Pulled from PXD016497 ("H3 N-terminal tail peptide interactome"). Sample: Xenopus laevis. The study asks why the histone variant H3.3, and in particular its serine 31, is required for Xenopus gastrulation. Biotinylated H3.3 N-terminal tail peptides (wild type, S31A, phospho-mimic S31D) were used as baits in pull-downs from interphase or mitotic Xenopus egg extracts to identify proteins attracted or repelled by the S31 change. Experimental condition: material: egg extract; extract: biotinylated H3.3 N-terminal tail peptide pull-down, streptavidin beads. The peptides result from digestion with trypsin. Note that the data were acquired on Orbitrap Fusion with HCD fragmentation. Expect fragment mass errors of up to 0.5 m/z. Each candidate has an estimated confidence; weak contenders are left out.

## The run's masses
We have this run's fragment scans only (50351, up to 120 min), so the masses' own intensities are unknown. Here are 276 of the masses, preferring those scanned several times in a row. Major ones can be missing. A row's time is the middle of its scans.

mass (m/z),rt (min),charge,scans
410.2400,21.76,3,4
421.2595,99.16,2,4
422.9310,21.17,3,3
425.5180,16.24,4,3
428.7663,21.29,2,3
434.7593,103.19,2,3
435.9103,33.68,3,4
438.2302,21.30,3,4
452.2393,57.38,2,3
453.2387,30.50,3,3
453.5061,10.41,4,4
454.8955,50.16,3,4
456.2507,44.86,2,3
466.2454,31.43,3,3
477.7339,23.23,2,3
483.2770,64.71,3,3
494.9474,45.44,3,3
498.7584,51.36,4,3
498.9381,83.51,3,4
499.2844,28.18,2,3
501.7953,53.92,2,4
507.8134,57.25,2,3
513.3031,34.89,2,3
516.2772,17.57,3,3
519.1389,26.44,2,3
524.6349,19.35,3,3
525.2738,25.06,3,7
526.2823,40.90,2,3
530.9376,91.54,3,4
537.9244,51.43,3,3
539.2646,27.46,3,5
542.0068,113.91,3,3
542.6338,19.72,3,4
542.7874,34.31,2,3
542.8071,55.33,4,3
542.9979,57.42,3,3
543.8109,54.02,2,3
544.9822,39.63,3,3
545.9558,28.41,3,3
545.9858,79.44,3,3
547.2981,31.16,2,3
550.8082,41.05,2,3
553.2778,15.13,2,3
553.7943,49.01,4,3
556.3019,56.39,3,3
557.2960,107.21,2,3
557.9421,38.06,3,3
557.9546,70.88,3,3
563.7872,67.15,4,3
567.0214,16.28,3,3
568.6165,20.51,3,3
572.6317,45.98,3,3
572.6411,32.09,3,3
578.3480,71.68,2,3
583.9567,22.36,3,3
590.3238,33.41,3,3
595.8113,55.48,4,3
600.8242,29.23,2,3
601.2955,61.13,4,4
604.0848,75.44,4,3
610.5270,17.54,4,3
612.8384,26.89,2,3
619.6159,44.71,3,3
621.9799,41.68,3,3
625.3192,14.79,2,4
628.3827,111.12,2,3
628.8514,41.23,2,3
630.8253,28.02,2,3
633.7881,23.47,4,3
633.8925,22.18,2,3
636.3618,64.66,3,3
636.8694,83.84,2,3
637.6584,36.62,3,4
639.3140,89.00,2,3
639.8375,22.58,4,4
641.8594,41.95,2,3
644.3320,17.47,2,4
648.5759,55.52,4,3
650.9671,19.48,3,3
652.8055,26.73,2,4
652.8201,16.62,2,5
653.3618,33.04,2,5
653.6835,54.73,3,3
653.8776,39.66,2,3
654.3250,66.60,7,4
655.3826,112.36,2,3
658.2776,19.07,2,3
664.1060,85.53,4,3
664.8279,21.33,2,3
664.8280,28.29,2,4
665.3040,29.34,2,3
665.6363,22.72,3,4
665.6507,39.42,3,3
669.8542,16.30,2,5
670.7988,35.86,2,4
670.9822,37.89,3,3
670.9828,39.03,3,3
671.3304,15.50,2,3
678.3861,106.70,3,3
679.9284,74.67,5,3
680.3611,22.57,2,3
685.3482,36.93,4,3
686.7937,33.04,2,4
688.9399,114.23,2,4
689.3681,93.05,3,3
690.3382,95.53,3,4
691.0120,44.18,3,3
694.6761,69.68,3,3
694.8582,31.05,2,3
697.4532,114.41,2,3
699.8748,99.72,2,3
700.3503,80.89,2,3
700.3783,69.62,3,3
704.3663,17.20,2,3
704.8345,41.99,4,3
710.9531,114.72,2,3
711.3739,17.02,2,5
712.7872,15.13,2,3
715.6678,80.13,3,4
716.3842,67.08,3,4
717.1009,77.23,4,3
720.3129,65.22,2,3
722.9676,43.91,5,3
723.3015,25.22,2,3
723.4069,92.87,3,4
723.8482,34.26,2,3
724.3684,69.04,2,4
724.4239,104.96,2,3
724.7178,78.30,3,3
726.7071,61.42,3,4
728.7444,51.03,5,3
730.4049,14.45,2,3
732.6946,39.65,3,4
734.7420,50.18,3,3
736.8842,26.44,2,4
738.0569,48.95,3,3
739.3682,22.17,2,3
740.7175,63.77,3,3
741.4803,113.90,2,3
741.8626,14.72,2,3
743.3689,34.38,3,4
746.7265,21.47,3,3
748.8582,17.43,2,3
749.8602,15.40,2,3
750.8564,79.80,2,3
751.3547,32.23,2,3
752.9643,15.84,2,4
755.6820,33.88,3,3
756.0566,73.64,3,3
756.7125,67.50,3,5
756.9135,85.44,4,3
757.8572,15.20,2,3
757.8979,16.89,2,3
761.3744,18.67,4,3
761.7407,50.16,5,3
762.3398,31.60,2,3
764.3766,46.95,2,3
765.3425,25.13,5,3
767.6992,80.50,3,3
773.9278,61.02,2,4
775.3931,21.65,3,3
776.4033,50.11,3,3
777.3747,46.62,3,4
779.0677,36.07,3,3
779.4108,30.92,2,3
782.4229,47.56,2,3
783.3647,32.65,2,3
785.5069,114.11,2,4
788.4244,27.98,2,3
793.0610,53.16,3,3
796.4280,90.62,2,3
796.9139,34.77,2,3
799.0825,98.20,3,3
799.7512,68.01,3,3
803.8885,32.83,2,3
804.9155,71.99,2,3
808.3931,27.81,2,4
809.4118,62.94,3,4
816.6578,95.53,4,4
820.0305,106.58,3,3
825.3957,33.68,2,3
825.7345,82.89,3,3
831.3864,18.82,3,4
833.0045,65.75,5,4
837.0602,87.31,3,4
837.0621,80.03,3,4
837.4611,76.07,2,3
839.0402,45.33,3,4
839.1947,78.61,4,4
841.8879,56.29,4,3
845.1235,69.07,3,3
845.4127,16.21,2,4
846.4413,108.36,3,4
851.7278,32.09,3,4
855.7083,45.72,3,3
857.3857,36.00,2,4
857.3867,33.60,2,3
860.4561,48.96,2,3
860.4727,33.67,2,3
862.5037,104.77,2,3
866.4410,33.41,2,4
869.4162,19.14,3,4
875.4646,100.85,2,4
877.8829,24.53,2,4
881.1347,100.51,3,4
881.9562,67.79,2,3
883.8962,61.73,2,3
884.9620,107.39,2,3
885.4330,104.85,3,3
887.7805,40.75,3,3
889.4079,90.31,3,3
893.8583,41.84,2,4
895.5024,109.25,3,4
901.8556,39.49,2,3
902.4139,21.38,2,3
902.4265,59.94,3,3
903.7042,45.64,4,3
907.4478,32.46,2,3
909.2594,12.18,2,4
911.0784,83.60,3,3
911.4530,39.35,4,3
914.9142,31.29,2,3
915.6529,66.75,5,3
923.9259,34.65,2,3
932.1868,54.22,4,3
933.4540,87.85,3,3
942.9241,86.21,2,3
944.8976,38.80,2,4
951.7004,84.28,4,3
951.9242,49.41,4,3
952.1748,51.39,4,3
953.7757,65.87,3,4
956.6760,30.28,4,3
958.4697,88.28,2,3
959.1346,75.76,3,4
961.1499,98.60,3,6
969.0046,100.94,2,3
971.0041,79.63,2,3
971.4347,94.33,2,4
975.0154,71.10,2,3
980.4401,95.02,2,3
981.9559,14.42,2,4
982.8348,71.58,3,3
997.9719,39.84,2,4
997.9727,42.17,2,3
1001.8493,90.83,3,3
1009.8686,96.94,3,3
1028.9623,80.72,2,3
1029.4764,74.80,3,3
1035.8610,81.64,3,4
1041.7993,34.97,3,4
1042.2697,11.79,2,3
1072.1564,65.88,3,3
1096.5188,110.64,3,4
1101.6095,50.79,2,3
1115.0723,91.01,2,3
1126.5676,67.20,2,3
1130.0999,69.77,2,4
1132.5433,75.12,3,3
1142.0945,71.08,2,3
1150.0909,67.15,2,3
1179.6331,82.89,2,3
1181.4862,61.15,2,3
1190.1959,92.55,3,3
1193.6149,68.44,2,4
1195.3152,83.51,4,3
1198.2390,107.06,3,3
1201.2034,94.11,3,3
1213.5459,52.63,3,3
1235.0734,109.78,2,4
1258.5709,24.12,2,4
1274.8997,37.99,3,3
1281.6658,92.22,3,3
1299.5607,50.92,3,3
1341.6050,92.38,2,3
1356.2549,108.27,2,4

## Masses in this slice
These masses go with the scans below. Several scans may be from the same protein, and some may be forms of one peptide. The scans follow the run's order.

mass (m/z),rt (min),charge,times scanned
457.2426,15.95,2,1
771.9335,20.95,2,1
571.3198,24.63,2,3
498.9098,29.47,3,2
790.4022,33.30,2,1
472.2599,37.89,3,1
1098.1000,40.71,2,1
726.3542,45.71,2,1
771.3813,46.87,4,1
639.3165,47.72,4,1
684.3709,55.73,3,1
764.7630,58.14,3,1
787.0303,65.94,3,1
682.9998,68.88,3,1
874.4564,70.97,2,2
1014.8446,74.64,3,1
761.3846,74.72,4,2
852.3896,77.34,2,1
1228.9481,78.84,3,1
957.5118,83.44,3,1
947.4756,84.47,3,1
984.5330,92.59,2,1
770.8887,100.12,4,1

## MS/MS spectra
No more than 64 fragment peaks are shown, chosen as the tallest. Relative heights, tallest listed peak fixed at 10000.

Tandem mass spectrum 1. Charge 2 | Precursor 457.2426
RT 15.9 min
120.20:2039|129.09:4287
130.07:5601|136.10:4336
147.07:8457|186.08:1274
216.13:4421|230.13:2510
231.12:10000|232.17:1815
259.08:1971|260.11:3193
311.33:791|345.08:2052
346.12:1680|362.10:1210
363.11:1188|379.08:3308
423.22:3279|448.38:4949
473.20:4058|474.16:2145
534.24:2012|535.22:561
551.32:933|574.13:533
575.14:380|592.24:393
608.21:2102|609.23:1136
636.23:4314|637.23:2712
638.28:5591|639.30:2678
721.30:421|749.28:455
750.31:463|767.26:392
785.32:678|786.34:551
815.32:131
What it could be:
  QFSQYIK - high, 95%
Protein: Large ribosomal subunit protein uL18A (rpl5-a, P15125) (or a close relative)
Marked peaks: y1 147.07 | y5 638.28 | parent-18(2+) 448.38 | imm(Y) 136.10 | b5-18 636.23 | y1-18 129.09 | b4-18 473.20 | y3 423.22 | y2 260.11 | y5 iso1 639.30 | b3-18 345.08 | imm(F) 120.20 | y4-17 534.24 | b2-17 259.08 | y4 551.32 | y6 785.32 | y4-17 iso1 535.22 | b6-17 750.31 | b6-18 749.28

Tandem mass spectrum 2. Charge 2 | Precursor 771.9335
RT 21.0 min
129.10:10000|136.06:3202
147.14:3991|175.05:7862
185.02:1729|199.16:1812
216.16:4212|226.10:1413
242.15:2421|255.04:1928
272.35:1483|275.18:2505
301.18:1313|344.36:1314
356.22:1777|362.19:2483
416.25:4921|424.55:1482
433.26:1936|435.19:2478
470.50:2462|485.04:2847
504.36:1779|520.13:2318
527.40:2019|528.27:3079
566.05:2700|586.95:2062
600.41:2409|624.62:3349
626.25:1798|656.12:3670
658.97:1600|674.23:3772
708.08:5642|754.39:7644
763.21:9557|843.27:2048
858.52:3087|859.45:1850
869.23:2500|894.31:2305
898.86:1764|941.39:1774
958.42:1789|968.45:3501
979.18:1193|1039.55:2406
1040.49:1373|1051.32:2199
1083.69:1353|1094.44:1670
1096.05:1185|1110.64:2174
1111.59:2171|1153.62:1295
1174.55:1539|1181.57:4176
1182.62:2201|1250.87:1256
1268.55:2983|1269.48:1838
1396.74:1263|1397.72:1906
What it could be:
  DLDRIAGQVAAASKK - very high, 99%
Protein: Small ribosomal subunit protein eS19 (XELAEV_18003966mg, A0AA97PYN5)
Marked peaks: y1-18 129.10 | parent-18(2+) 763.21 | b12 1181.57 | y1 147.14 | y7 674.23 | b9 968.45 | b13 1268.55 | y2 275.18 | y3 362.19 | b8(2+) 435.19 | y12(2+) 600.41 | b10 1039.55 | b11 1110.64 | y4 433.26 | y9 859.45 | b13 iso1 1269.48 | y5 504.36 | b10 iso1 1040.49 | a12 1153.62 | b14 1396.74

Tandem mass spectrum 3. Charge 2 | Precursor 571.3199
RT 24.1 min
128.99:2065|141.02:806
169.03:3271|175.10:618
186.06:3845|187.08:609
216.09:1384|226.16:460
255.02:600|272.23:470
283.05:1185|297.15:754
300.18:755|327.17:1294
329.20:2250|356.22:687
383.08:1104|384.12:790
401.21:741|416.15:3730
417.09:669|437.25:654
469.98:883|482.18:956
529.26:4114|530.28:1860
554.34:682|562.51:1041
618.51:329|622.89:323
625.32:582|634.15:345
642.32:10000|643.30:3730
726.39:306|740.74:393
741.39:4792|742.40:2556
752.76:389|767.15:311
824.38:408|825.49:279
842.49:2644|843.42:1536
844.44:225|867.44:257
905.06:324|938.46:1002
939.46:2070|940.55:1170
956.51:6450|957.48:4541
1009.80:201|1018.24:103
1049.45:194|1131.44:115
What it could be:
  GQNTVLLSGPR - very high, 99%
Protein: Large ribosomal subunit protein uL15/eL18 domain-containing protein (XELAEV_18035926mg, A0A974CHT5) (or a close relative)
Marked peaks: y6 642.32 | y9 956.51 | y7 741.39 | y9 iso1 957.48 | y5 529.26 | b2 186.06 | y4 416.15 | y6 iso1 643.30 | b2-17 169.03 | y8 842.49 | y7 iso1 742.40 | y3 329.20 | y9-17 or a10 939.46 | y5 iso1 530.28 | y8 iso1 843.42 | b3-17 283.05 | b4-18 383.08 | parent-18(2+) 562.51 | y9-18 938.46 | b5-18 482.18 | y9-18(2+) 469.98 | b3 300.18 | b4 401.21 | y4 iso1 417.09 | y1 175.10 | y2-17 255.02 | y6-17 625.32 | y8-18 824.38 | b7 726.39

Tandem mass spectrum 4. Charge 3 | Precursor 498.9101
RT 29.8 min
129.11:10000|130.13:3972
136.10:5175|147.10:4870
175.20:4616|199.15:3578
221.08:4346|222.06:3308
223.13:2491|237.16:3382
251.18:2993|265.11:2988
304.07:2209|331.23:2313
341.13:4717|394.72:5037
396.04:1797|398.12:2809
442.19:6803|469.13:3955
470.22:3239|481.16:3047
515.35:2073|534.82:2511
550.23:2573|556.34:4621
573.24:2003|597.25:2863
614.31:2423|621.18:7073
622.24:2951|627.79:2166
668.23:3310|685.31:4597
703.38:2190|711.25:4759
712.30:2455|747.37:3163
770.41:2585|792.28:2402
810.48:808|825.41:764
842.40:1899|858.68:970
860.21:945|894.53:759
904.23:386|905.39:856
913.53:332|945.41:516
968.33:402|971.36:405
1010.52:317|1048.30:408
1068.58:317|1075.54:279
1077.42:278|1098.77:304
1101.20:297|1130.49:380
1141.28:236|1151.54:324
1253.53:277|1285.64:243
What it could be:
  HIFAQNVAEYM(+15.99)R - very high, 99%
Protein: Large ribosomal subunit protein uL18A (rpl5-a, P15125)
Marked peaks: imm(Y) 136.10 | b6 711.25 | y1 175.20 | y5 685.31 | b4 469.13 | b2 251.18 | b5 597.25 | b3 398.12 | b6 iso1 712.30 | y4 614.31 | y2-18 304.07 | b7 810.48 | b9 1010.52

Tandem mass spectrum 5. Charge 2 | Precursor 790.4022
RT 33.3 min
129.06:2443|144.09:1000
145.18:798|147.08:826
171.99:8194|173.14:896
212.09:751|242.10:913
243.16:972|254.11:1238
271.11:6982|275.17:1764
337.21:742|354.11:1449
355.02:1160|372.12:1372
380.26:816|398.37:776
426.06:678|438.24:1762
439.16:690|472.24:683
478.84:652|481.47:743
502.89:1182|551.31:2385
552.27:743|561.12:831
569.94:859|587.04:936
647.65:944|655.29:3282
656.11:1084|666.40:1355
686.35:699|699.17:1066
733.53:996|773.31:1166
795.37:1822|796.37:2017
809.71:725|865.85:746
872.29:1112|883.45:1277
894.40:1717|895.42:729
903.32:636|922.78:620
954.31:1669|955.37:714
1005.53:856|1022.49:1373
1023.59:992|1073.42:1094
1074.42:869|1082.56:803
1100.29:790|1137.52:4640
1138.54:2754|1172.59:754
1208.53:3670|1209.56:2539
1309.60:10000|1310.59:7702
What it could be:
  NGVTADQVEDLYKK - very high, 99%
Protein: Large ribosomal subunit protein uL18A (rpl5-a, P15125)
Marked peaks: y11 1309.60 | b2 171.99 | y11 iso1 1310.59 | b3 271.11 | y9 1137.52 | y10 1208.53 | y11(2+) 655.29 | y9 iso1 1138.54 | y10 iso1 1209.56 | y1-18 129.06 | y4 551.31 | y6 795.37 | y2 275.17 | y3 438.24 | y7 894.40 | b4-18 354.11 | y8 1022.49 | b4 372.12 | y5 666.40 | b3-17 254.11 | y8-18(2+) 502.89 | a2 144.09 | y13(2+) 733.53 | y8 iso1 1023.59 | a3 243.16 | y8-17 1005.53 | y1 147.08 | y4 iso1 552.27 | y7 iso1 895.42 | b7 686.35 | y3 iso1 439.16 | b5-17 426.06

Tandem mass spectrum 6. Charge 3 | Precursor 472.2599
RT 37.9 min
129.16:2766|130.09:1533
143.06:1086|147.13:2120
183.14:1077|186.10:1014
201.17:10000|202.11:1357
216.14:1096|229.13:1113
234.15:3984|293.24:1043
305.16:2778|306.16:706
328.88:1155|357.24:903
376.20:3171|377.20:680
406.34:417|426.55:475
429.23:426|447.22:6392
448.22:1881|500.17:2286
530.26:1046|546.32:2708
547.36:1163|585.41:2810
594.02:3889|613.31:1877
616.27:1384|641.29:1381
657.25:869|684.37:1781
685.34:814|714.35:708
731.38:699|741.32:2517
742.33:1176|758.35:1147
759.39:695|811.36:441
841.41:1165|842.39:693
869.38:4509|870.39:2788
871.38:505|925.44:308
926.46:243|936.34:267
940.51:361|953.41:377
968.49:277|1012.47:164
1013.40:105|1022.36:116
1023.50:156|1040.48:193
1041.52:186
Against scan 2, this peptide measures about 128.09 Da lighter. Recurring here: scan 2's b9 and y1. Shifted by that mass: scan 2's y3 to 234.15 (y2 here), y4 to 305.16 (y3 here), y5 to 376.20 (y4 here), y7 to 546.32 (y6 here), y9 to 731.38 (y8 here).
What it could be:
  DLDRIAGQVAAASK - very high, 99%
Protein: Small ribosomal subunit protein eS19 (XELAEV_18003966mg, A0AA97PYN5)
Marked peaks: a2 201.17 | y5 447.22 | b8 869.38 | y2 234.15 | y12(2+) 594.02 | y4 376.20 | b8 iso1 870.39 | y3 305.16 | y1-18 129.16 | y6 546.32 | b7 741.32 | b4 500.17 | y1 147.13 | y5 iso1 448.22 | b5 613.31 | b6 684.37 | b7 iso1 742.33 | y6 iso1 547.36 | y7-18(2+) 328.88 | b2 229.13 | y2-18 216.14 | b6 iso1 685.34 | y8-17 714.35 | y8 731.38 | y4 iso1 377.20 | y5-18 429.23 | b9 968.49

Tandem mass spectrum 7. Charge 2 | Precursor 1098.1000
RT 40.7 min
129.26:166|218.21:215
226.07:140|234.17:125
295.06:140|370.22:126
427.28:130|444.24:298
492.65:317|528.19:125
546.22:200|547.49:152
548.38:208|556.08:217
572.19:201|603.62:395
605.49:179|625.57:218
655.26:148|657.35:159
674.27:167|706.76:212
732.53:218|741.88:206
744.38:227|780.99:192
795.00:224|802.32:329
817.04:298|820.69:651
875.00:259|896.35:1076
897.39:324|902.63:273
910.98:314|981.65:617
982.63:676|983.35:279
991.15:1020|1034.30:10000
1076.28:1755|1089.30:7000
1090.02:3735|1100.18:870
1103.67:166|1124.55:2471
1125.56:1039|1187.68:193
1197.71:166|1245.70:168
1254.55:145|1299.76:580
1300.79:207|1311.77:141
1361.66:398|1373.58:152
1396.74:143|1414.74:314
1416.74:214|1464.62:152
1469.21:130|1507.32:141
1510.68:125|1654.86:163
What it could be:
  LTPQGQRDLDRIAGQVAAASK - very high, 99%
Protein: Small ribosomal subunit protein eS19 (XELAEV_18003966mg, A0AA97PYN5)
Marked peaks: parent-18(2+) 1089.30 | parent-17(2+) 1090.02 | b10 1124.55 | b8 896.35 | b10 iso1 1125.56 | y19(2+) 991.15 | y13 1299.76 | y9 802.32 | y14 1414.74 | b16(2+) 875.00 | y13 iso1 1300.79 | y6 546.22 | y14-18 1396.74 | y2 234.17

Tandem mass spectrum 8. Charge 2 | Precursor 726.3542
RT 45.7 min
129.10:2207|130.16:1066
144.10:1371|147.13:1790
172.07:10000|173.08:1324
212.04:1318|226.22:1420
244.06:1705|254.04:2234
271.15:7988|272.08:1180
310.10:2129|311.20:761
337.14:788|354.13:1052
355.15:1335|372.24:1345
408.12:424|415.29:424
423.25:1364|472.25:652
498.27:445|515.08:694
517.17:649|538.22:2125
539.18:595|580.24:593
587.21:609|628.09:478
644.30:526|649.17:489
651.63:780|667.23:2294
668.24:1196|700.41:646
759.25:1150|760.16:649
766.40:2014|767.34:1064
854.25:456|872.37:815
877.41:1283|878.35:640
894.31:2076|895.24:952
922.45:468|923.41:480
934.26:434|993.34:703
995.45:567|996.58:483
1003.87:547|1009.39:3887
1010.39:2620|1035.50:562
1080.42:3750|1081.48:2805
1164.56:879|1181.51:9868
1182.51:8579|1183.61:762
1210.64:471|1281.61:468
Against scan 5, this peptide measures about 128.10 Da lighter. Recurring here: scan 5's b2, b3, b4 and y1. Moved by the same mass: that scan's y3 to 310.10 (y2 here), y4 to 423.25 (y3 here), y5 to 538.22 (y4 here), y6 to 667.23 (y5 here), y7 to 766.40 (y6 here).
What it could be:
  NGVTADQVEDLYK - very high, 99%
Protein: Large ribosomal subunit protein uL18A (rpl5-a, P15125)
Marked peaks: b2 172.07 | y10 1181.51 | y10 iso1 1182.51 | b3 271.15 | y8 1009.39 | y9 1080.42 | y9 iso1 1081.48 | y8 iso1 1010.39 | y5 667.23 | b3-17 254.04 | y1-18 129.10 | y2 310.10 | y4 538.22 | y7 894.31 | y6 766.40 | y1 147.13 | a2 144.10 | y3 423.25 | b4 372.24 | b4-17 355.15 | y7-17 877.41 | b4-18 354.13 | y7 iso1 895.24 | y10-17 1164.56 | y7-17 iso1 878.35 | y4 iso1 539.18 | y5-18 649.17 | a5 415.29

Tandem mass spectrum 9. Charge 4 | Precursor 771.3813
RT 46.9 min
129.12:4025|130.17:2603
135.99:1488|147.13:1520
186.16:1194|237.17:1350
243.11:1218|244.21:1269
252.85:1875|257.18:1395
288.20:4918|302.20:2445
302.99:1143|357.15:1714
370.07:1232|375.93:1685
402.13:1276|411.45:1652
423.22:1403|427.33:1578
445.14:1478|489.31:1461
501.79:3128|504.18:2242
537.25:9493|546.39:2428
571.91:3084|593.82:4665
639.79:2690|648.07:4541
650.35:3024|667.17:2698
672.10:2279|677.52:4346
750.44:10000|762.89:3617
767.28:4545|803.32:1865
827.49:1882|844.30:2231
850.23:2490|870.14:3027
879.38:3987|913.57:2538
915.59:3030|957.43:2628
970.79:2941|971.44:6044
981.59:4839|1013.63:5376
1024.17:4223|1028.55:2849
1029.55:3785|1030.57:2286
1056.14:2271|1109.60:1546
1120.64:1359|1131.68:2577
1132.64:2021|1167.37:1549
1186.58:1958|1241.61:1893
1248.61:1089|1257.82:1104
What it could be:
  HGATHVFASKDSEITDEDINAILERGEK - very high, 99%
Protein: ISWI protein (smarca5.S, Q6DFM0)
Marked peaks: b7 750.44 | parent-18(4+) 767.28 | b18(3+) 648.07 | y18(2+) 1024.17 | y1-18 129.12 | y9 1029.55 | y10(2+) 571.91 | y8 915.59 | b18(2+) 970.79 | y20(2+) 1131.68 | b17(2+) 913.57 | b6(2+) 302.20 | y9 iso1 1030.57 | b5 504.18 | y7 844.30 | y7-17 or y22(3+) 827.49 | b5(2+) 252.85 | b7(2+) 375.93 | b8(2+) 411.45 | y21(2+) 1167.37 | y1 147.13 | y4 489.31 | y11 1257.82

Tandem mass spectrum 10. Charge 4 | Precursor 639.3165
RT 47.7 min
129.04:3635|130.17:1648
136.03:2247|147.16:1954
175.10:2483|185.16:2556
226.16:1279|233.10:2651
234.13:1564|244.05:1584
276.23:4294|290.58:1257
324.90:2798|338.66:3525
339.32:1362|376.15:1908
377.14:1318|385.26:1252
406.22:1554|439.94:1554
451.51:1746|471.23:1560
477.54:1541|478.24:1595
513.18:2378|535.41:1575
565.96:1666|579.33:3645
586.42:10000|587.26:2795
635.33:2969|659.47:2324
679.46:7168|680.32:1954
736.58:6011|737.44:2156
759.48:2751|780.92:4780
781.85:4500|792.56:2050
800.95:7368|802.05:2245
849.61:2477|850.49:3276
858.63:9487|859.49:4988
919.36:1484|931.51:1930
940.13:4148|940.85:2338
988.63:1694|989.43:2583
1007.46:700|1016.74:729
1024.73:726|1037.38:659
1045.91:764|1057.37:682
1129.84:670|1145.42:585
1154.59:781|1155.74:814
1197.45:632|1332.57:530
What it could be:
  HKELAPYDENWFYTRAASTVR - high, 95%
Protein: Small ribosomal subunit protein eS19 (XELAEV_18003966mg, A0AA97PYN5)
Marked peaks: y10(2+) 586.42 | y14(2+) 858.63 | y13(2+) 800.95 | y11(2+) 679.46 | y12(2+) 736.58 | y15(2+) 940.13 | b5 579.33 | b6(2+) 338.66 | y1 175.10 | y14-18(2+) 849.61 | y16(3+) or b6-17 659.47 | imm(Y) 136.03 | y16(2+) 988.63 | y10-17 1154.59 | y9 1024.73 | y9-17 1007.46 | b10 1197.45 | y19(2+) 1145.42

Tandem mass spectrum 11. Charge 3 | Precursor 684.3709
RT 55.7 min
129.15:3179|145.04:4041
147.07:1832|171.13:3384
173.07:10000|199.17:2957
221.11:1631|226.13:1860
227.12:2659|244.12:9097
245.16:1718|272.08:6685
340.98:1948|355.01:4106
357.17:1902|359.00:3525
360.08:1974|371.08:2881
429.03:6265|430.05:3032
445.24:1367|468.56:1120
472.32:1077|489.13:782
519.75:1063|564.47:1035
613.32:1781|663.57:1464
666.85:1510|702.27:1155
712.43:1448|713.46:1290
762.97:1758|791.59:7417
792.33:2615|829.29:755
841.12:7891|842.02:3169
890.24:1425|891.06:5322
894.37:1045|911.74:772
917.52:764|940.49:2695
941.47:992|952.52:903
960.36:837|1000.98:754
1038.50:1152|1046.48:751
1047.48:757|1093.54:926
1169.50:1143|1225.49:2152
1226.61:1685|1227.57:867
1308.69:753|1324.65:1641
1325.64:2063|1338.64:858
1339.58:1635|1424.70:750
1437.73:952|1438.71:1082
What it could be:
  TAVVVGCITDDVRIHDIPK - very high, 99%
Protein: Large ribosomal subunit protein uL15/eL18 domain-containing protein (XELAEV_18035926mg, A0A974CHT5)
Marked peaks: b2 173.07 | y2 244.12 | y15(2+) 841.12 | y14(2+) 791.59 | b3 272.08 | a2 145.04 | b4 371.08 | y17(2+) 940.49 | y2-17 227.12 | y3 357.17 | y2-18 226.13 | y1 147.07 | y13(2+) 762.97 | y16(2+) 890.24 | y4 472.32 | y8(2+) 489.13 | y11 1308.69 | a11 1046.48 | b14-18 1424.70

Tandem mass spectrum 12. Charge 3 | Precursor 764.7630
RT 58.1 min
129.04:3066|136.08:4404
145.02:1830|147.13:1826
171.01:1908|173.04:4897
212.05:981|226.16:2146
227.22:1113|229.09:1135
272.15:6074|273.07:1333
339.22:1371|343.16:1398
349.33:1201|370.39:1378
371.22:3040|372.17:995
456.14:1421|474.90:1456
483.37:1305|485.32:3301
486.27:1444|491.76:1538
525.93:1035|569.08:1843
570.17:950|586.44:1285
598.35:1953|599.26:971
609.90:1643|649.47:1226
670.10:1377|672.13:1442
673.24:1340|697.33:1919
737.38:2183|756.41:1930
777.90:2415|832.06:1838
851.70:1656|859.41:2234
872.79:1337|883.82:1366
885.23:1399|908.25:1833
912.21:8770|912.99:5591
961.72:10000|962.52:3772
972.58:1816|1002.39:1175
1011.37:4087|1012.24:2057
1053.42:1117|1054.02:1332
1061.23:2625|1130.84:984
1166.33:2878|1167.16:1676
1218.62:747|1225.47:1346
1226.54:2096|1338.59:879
Relative to scan 11, the neutral mass is about 241.18 Da heavier. The peaks in common include that scan's b2, b3, b4 and y1. Moved by the same mass, divided by the ion's charge: scan 11's y2 to 485.32 (y4 here), y3 to 598.35 (y5 here), y8(2+) to 609.90 (y10(2+) here), y13(2+) to 883.82 (y15(2+) here), y14(2+) to 912.21 (y16(2+) here).
What it could be:
  TAVVVGCITDDVRIHDIPKLK - very high, 99%
Protein: Large ribosomal subunit protein uL15/eL18 domain-containing protein (XELAEV_18035926mg, A0A974CHT5)
Marked peaks: y17(2+) 961.72 | y16(2+) 912.21 | b3 272.15 | b2 173.04 | y18(2+) 1011.37 | y4 485.32 | y1-18 129.04 | b4 371.22 | y5 598.35 | y14(2+) 832.06 | a2 145.02 | y1 147.13 | y10(2+) 609.90 | y4 iso1 486.27 | a4 343.16 | y15(2+) 883.82 | b4 iso1 372.17 | y5 iso1 599.26 | y10 1218.62

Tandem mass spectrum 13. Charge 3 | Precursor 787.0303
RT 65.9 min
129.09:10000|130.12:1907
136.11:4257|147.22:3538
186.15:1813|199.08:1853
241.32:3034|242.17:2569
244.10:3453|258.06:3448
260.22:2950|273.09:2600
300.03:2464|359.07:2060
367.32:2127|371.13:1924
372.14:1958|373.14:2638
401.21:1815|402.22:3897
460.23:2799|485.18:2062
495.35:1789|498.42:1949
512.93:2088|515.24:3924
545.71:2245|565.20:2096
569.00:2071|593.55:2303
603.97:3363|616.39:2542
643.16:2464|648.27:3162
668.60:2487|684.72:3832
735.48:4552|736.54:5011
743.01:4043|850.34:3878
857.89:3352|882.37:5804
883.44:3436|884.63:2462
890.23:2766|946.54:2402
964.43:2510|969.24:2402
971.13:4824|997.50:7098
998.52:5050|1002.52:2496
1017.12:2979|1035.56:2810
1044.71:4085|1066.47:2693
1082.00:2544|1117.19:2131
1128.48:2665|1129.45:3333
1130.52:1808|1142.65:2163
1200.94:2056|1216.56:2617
What it could be:
  SGQEQIEDKDTMDFSGMSLIK - very high, 99%
Protein: Huntingtin-interacting protein 1-related protein (XELAEV_18010617mg, A0A974DUG8)
Marked peaks: y1-18 129.09 | y9 997.50 | y8 882.37 | y9 iso1 998.52 | y7 735.48 | b4 402.22 | y1 147.22 | y8 iso1 883.44 | y6 648.27 | y2 260.22 | y4 460.23 | y10 1128.48 | y3 373.14 | b3 273.09 | b11(2+) 616.39 | b6 643.16 | y10(2+) 565.20

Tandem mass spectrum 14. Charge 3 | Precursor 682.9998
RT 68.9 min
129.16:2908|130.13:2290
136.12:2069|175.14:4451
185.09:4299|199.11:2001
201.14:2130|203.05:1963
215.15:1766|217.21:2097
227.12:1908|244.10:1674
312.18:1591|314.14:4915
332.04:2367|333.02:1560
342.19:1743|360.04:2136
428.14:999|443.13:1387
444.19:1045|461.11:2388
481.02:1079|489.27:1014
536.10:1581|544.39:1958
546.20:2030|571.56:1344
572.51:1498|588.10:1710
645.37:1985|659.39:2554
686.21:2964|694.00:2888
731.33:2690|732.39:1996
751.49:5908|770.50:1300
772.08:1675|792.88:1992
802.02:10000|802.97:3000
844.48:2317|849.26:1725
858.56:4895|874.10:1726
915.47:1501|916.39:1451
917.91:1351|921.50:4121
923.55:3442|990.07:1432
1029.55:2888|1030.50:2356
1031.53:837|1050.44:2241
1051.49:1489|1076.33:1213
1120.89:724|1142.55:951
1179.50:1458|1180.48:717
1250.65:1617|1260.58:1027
Compared with scan 9, the neutral mass is about 1035.52 Da lighter. Recurring here: that scan's y4, y7, y8 and y9.
What it could be:
  DSEITDEDINAILERGEK - very high, 99%
Protein: ISWI protein (smarca5.S, Q6DFM0)
Marked peaks: y14(2+) 802.02 | y13(2+) 751.49 | b3-18 314.14 | y15(2+) 858.56 | a2 175.14 | b2-18 185.09 | y1-18 129.16 | y12(2+) 694.00 | y9 1029.55 | y6 731.33 | b3 332.04 | y9 iso1 1030.50 | y7 844.48 | b5 546.20 | b2 203.05 | y8 915.47 | y4 489.27 | y10 1142.55

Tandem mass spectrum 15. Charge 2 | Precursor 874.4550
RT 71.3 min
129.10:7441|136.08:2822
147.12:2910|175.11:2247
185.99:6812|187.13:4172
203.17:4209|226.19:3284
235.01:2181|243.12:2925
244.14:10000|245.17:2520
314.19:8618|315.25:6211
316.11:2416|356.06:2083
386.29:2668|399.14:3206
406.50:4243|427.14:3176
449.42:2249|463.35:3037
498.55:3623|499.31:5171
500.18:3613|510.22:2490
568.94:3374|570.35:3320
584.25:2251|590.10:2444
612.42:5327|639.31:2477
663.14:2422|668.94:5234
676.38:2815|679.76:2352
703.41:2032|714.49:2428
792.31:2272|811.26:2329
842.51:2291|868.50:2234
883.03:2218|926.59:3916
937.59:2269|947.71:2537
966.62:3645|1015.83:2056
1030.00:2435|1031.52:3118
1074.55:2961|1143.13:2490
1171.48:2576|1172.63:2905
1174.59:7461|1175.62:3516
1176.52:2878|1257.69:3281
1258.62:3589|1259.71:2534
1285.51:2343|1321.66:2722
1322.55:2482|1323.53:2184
What it could be:
  AGGQIM(+15.99)TFDQLALAAPK - very high, 99%
Protein: a variant or close relative of Large ribosomal subunit protein uL15/eL18 domain-containing protein (XELAEV_18035926mg, A0A974CHT5)
Marked peaks: y2 244.14 | b4 314.19 | y11 1174.59 | b2 129.10 | b3 185.99 | y5 499.31 | y8(2+) 406.50 | y9 926.59 | y11 iso1 1175.62 | y6 570.35 | y2-18 226.19 | b5 427.14 | y1 147.12 | y12 1321.66 | y4 386.29 | y12 iso1 1322.55 | y8 811.26 | b9 937.59

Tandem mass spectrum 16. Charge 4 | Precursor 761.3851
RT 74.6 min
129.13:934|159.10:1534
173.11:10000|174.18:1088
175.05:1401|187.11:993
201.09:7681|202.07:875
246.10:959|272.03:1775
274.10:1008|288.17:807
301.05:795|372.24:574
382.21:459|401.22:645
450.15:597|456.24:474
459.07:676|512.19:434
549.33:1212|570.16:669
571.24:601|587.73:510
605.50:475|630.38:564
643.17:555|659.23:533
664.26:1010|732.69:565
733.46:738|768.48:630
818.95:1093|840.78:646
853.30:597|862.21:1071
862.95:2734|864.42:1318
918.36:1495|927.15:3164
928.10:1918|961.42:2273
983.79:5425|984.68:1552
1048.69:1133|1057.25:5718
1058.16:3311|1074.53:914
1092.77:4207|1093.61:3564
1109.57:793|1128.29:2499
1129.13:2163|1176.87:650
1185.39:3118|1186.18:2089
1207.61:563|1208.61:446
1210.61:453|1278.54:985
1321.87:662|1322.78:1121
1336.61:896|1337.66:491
What it could be:
  SLAESWNAAFLESTAKENQTTVDVFKR - very high, 99%
Protein: GTP-binding protein Rheb (rheb.L, Q7ZYE5)
Marked peaks: a2 173.11 | b2 201.09 | y18(2+) 1057.25 | y17(2+) 983.79 | y19(2+) 1092.77 | y16(2+) 927.15 | y21(2+) 1185.39 | y15(2+) 862.95 | y20(2+) 1128.29 | b3 272.03 | imm(W) 159.10 | b17(2+) 918.36 | y1 175.05 | y7 864.42 | y4 549.33 | y14(2+) 818.95 | y5 664.26 | y22(2+) 1278.54 | y11 1336.61 | y23(2+) 1321.87 | b4 401.22 | y13(2+) 768.48 | y3 450.15 | y10 1207.61 | y11 iso1 1337.66 | y6(2+) 382.21 | y10 iso1 1208.61

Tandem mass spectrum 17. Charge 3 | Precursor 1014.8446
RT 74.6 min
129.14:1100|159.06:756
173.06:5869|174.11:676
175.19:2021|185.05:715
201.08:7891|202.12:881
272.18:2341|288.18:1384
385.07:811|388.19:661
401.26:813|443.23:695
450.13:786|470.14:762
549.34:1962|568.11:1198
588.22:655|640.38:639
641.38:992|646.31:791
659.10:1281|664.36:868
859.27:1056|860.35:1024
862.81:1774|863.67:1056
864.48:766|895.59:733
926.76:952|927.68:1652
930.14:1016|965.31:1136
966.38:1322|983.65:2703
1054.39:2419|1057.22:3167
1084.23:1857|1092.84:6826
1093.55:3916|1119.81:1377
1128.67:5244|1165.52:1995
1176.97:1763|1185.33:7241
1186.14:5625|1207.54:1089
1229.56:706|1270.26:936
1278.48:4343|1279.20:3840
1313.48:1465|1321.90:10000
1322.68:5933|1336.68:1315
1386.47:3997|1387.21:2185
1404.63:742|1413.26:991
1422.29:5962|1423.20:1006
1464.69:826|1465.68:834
Same neutral mass as scan 16, in a different charge state and at about the same time. Recurring here: that scan's y11, y15(2+), y17(2+), y18(2+), y19(2+), y21(2+), y22(2+) and y23(2+).
What it could be:
  SLAESWNAAFLESTAKENQTTVDVFKR - very high, 99%
Protein: GTP-binding protein Rheb (rheb.L, Q7ZYE5)
Marked peaks: y23(2+) 1321.90 | b2 201.08 | y21(2+) 1185.33 | y19(2+) 1092.84 | a2 173.06 | y22(2+) 1278.48 | y24(2+) 1386.47 | y9 1093.55 | y18(2+) 1057.22 | y17(2+) 983.65 | b3 272.18 | y1 175.19 | y4 549.34 | y15(2+) 862.81 | b18-18(2+) 966.38 | y11 1336.68 | y10 1207.54 | b8 859.27 | y5 664.36 | y12 iso1 1465.68 | y12 1464.69 | b4 401.26 | y3 450.13 | b5-18 470.14 | imm(W) 159.06

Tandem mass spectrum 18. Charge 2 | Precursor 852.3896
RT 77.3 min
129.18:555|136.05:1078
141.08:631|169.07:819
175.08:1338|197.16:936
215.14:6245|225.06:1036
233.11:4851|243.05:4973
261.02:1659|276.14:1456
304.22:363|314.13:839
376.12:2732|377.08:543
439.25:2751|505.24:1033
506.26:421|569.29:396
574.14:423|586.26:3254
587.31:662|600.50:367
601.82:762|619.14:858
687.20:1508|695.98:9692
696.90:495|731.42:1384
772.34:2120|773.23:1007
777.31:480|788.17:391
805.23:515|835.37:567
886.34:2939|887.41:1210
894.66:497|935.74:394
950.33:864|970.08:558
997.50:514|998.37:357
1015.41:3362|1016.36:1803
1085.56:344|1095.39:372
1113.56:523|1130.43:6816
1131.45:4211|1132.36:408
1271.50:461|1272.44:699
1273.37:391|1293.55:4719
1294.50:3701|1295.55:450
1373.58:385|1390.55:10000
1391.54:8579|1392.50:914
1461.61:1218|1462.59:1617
What it could be:
  ELAPYDENWFYTR - very high, 99%
Protein: Small ribosomal subunit protein eS19 (XELAEV_18003966mg, A0AA97PYN5)
Marked peaks: y10 1390.55 | y10(2+) 695.98 | y10 iso1 1391.54 | y8 1130.43 | a2 215.14 | b2 243.05 | y9 1293.55 | y8 iso1 1131.45 | y9 iso1 1294.50 | y7 1015.41 | y4 586.26 | y6 886.34 | y3 439.25 | y5 772.34 | y7 iso1 1016.36 | y2 276.14 | y11(2+) 731.42 | y1 175.08 | y11 1461.61 | y6 iso1 887.41 | imm(Y) 136.05 | b2-18 225.06 | y5 iso1 773.23 | b3 314.13 | y4 iso1 587.31 | y8-17 1113.56 | y7-18 997.50 | b5 574.14 | y4-17 569.29 | y10-17 1373.58

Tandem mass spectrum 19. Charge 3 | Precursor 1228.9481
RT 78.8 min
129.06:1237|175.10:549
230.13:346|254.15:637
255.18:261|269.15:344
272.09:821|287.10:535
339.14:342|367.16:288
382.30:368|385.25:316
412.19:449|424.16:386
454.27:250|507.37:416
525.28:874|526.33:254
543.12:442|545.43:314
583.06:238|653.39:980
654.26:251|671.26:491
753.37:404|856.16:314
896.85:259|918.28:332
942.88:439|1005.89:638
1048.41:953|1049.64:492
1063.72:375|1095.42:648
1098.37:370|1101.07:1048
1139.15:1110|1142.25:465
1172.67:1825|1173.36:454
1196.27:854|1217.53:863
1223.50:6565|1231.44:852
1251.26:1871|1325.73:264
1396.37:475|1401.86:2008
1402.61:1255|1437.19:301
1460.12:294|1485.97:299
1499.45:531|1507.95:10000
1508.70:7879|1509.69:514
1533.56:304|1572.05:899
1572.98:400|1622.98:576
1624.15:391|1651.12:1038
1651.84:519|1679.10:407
What it could be: unknown

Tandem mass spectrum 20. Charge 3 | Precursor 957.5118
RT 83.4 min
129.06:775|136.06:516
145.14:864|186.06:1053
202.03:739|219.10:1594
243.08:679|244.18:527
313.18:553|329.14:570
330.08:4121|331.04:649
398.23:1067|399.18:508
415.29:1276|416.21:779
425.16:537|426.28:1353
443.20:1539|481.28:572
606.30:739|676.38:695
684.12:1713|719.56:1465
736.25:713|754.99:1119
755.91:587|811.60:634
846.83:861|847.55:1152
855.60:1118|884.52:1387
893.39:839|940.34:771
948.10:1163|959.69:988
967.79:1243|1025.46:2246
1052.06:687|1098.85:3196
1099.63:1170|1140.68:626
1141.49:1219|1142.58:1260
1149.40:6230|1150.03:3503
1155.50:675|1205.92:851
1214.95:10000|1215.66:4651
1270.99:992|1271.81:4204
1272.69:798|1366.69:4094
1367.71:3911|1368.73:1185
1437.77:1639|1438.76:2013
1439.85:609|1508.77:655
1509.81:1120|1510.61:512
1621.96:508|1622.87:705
What it could be:
  SGGQIMTFDQLALAAPKGQNTVLLSGPR - very high, 99%
Protein: Large ribosomal subunit protein uL15/eL18 domain-containing protein (XELAEV_18035926mg, A0A974CHT5)
Marked peaks: y23(2+) 1214.95 | y22(2+) 1149.40 | b25(2+) 1271.81 | b4 330.08 | y13 1366.69 | y13 iso1 1367.71 | y21(2+) 1098.85 | y20(2+) 1025.46 | y13(2+) or y20(3+) 684.12 | y14 1437.77 | b5 443.20 | y14(2+) 719.56 | y19(2+) 967.79 | y11 1141.49 | y15(2+) 754.99 | y4-18 398.23 | b2 145.14 | y17(2+) 846.83 | b3 202.03 | y15 1508.77 | y16(2+) 811.60 | y3 329.14 | b5-18 425.16 | y16 1621.96

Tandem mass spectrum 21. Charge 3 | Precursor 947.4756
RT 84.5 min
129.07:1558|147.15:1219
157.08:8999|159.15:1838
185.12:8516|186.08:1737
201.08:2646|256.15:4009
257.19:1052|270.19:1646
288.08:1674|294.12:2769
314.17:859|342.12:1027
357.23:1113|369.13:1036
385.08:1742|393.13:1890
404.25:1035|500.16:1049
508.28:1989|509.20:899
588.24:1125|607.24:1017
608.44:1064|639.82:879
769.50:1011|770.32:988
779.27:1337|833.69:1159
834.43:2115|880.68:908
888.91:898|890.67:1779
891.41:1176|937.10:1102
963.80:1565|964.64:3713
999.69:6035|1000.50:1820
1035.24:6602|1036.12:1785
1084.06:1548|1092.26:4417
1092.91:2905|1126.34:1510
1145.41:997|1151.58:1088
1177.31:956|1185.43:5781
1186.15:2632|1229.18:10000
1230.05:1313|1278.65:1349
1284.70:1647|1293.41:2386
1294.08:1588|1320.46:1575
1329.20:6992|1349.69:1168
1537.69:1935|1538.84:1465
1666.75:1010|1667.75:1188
What it could be:
  ALAESWNAAFLESTAKENQTAVDVFK - very high, 99%
Protein: a variant or close relative of GTP-binding protein Rheb (rheb.L, Q7ZYE5)
Marked peaks: a2 157.08 | b2 185.12 | y19(2+) 1035.24 | y18(2+) 999.69 | y21(2+) 1185.43 | y20(2+) 1092.26 | b3 256.15 | y2 294.12 | y23(2+) 1293.41 | y4 508.28 | y14 1537.69 | y3 393.13 | imm(W) 159.15 | y16(2+) 890.67 | b4 385.08 | y17(2+) 963.80 | y1-18 129.07 | y14 iso1 1538.84 | y11 1278.65 | y7 779.27 | y1 147.15 | y15 iso1 1667.75 | y12 1349.69 | y15(2+) 833.69 | y5 607.24 | y14(2+) 769.50 | y15 1666.75 | y4 iso1 509.20 | y11(2+) 639.82

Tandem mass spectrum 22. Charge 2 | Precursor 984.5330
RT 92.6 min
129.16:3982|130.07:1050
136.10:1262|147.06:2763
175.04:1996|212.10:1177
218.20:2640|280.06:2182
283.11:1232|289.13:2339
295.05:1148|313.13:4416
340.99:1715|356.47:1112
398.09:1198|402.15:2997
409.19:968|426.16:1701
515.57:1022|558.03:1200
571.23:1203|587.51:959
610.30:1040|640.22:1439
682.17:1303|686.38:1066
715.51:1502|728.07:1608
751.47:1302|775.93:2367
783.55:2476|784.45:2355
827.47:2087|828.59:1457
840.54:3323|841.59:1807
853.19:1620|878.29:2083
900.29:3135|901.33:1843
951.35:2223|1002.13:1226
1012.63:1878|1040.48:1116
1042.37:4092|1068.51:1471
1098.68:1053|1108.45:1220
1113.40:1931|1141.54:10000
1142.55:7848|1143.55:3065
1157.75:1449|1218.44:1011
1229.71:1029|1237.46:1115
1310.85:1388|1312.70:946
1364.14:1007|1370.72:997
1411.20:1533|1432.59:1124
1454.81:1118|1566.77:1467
What it could be:
  (+42.01)-MDIRGAVDAAVPTNIIAAK - very high, 99%
Protein: V-type proton ATPase subunit H (atp6v1h.L, Q5BIX5)
Marked peaks: b11 1141.54 | b11 iso1 1142.55 | b10 1042.37 | y1-18 129.16 | y17(2+) or b16(2+) 840.54 | b8 900.29 | b3 or y4 402.15 | y1 147.06 | y2 218.20 | y3 or b2 289.13 | y8 827.47 | b8 iso1 901.33 | y11 1068.51 | b15 or y16 1566.77 | b4 558.03 | b6 686.38

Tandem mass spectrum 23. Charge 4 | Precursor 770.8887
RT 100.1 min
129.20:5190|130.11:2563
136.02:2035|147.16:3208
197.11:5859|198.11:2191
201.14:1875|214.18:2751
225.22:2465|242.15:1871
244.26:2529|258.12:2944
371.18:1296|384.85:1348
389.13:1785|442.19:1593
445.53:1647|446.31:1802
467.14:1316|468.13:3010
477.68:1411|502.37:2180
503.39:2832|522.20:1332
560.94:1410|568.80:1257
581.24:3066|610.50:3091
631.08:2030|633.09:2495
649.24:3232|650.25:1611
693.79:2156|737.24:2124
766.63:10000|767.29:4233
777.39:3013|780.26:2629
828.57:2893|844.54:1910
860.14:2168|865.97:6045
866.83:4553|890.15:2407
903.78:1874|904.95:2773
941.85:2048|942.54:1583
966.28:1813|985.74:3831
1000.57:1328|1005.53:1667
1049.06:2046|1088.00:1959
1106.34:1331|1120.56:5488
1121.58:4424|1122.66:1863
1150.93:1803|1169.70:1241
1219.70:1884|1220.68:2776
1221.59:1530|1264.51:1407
What it could be:
  QLENLEQQKYDDEDIVDDIKFLLEK - very high, 99%
Protein: V-type proton ATPase subunit H (atp6v1h.L, Q5BIX5)
Marked peaks: parent-18(4+) 766.63 | b14-18(2+) or y21(3+) 865.97 | y9 1120.56 | y9 iso1 1121.58 | y16(2+) 985.74 | y5 649.24 | y1 147.16 | y10(2+) 610.50 | b5-17 581.24 | y6 777.39 | b4-17 468.13 | y2-18 258.12 | y20(3+) 828.57 | y8(2+) 503.39 | a2 214.18 | y4 502.37 | imm(Y) 136.02 | y10 1219.70 | y15(2+) 903.78 | b2 242.15 | y3 389.13 | y8 1005.53 | y5 iso1 650.25 | y9(2+) 560.94 | b4-18 467.14 | b3 or y3-18 371.18

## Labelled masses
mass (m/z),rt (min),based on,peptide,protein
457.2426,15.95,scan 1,QFSQYIK,rpl5-a (or a close relative)
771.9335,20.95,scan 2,DLDRIAGQVAAASKK,Small ribosomal subunit protein eS19 (A0AA97PYN5)
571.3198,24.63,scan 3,GQNTVLLSGPR,Large ribosomal subunit protein uL15/eL18 domain-containing protein (A0A974CHT5) (or a close relative)
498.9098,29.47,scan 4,HIFAQNVAEYM(+15.99)R,rpl5-a
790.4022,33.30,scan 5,NGVTADQVEDLYKK,rpl5-a
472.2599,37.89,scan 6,DLDRIAGQVAAASK,Small ribosomal subunit protein eS19 (A0AA97PYN5)
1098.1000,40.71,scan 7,LTPQGQRDLDRIAGQVAAASK,Small ribosomal subunit protein eS19 (A0AA97PYN5)
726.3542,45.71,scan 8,NGVTADQVEDLYK,rpl5-a
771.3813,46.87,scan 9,HGATHVFASKDSEITDEDINAILERGEK,smarca5.S
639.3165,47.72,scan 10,HKELAPYDENWFYTRAASTVR,Small ribosomal subunit protein eS19 (A0AA97PYN5)
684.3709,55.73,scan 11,TAVVVGCITDDVRIHDIPK,Large ribosomal subunit protein uL15/eL18 domain-containing protein (A0A974CHT5)
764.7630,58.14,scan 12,TAVVVGCITDDVRIHDIPKLK,Large ribosomal subunit protein uL15/eL18 domain-containing protein (A0A974CHT5)
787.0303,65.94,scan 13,SGQEQIEDKDTMDFSGMSLIK,Huntingtin-interacting protein 1-related protein (A0A974DUG8)
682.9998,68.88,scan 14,DSEITDEDINAILERGEK,smarca5.S
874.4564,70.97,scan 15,AGGQIM(+15.99)TFDQLALAAPK,a variant or close relative of Large ribosomal subunit protein uL15/eL18 domain-containing protein (A0A974CHT5)
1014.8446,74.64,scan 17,SLAESWNAAFLESTAKENQTTVDVFKR,rheb.L
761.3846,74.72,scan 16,SLAESWNAAFLESTAKENQTTVDVFKR,rheb.L
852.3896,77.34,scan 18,ELAPYDENWFYTR,Small ribosomal subunit protein eS19 (A0AA97PYN5)
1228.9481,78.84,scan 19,unassigned,-
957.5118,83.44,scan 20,SGGQIMTFDQLALAAPKGQNTVLLSGPR,Large ribosomal subunit protein uL15/eL18 domain-containing protein (A0A974CHT5)
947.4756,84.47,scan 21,ALAESWNAAFLESTAKENQTAVDVFK,a variant or close relative of rheb.L
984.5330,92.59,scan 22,(+42.01)-MDIRGAVDAAVPTNIIAAK,atp6v1h.L
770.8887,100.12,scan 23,QLENLEQQKYDDEDIVDDIKFLLEK,atp6v1h.L

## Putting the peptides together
- Scans 1, 4, 5 and 8: 4 peptides of Large ribosomal subunit protein uL18A (rpl5-a, P15125). These scans cover residues 198-209 and 222-242 of its 296 residues. 1 of the peptides could also come from a close relative.
- Scans 2, 6, 7, 10 and 18: 5 peptides of Small ribosomal subunit protein eS19 (XELAEV_18003966mg, A0AA97PYN5). These scans cover residues 87-107 and 168-189 of its 191 residues.
- Scans 3, 11, 12, 15 and 20: 5 peptides of Large ribosomal subunit protein uL15/eL18 domain-containing protein (XELAEV_18035926mg, A0A974CHT5) or of its close relatives.
- Scans 9 and 14: 2 peptides of ISWI protein (smarca5.S, Q6DFM0). These scans cover residues 649-676 of its 1046 residues.
- Scans 16, 17 and 21: 2 peptides of GTP-binding protein Rheb (rheb.L, Q7ZYE5) or of its close relatives.
- Scans 22 and 23: 2 peptides of V-type proton ATPase subunit H (atp6v1h.L, Q5BIX5). These scans cover residues 1-19 and 313-337 of its 479 residues.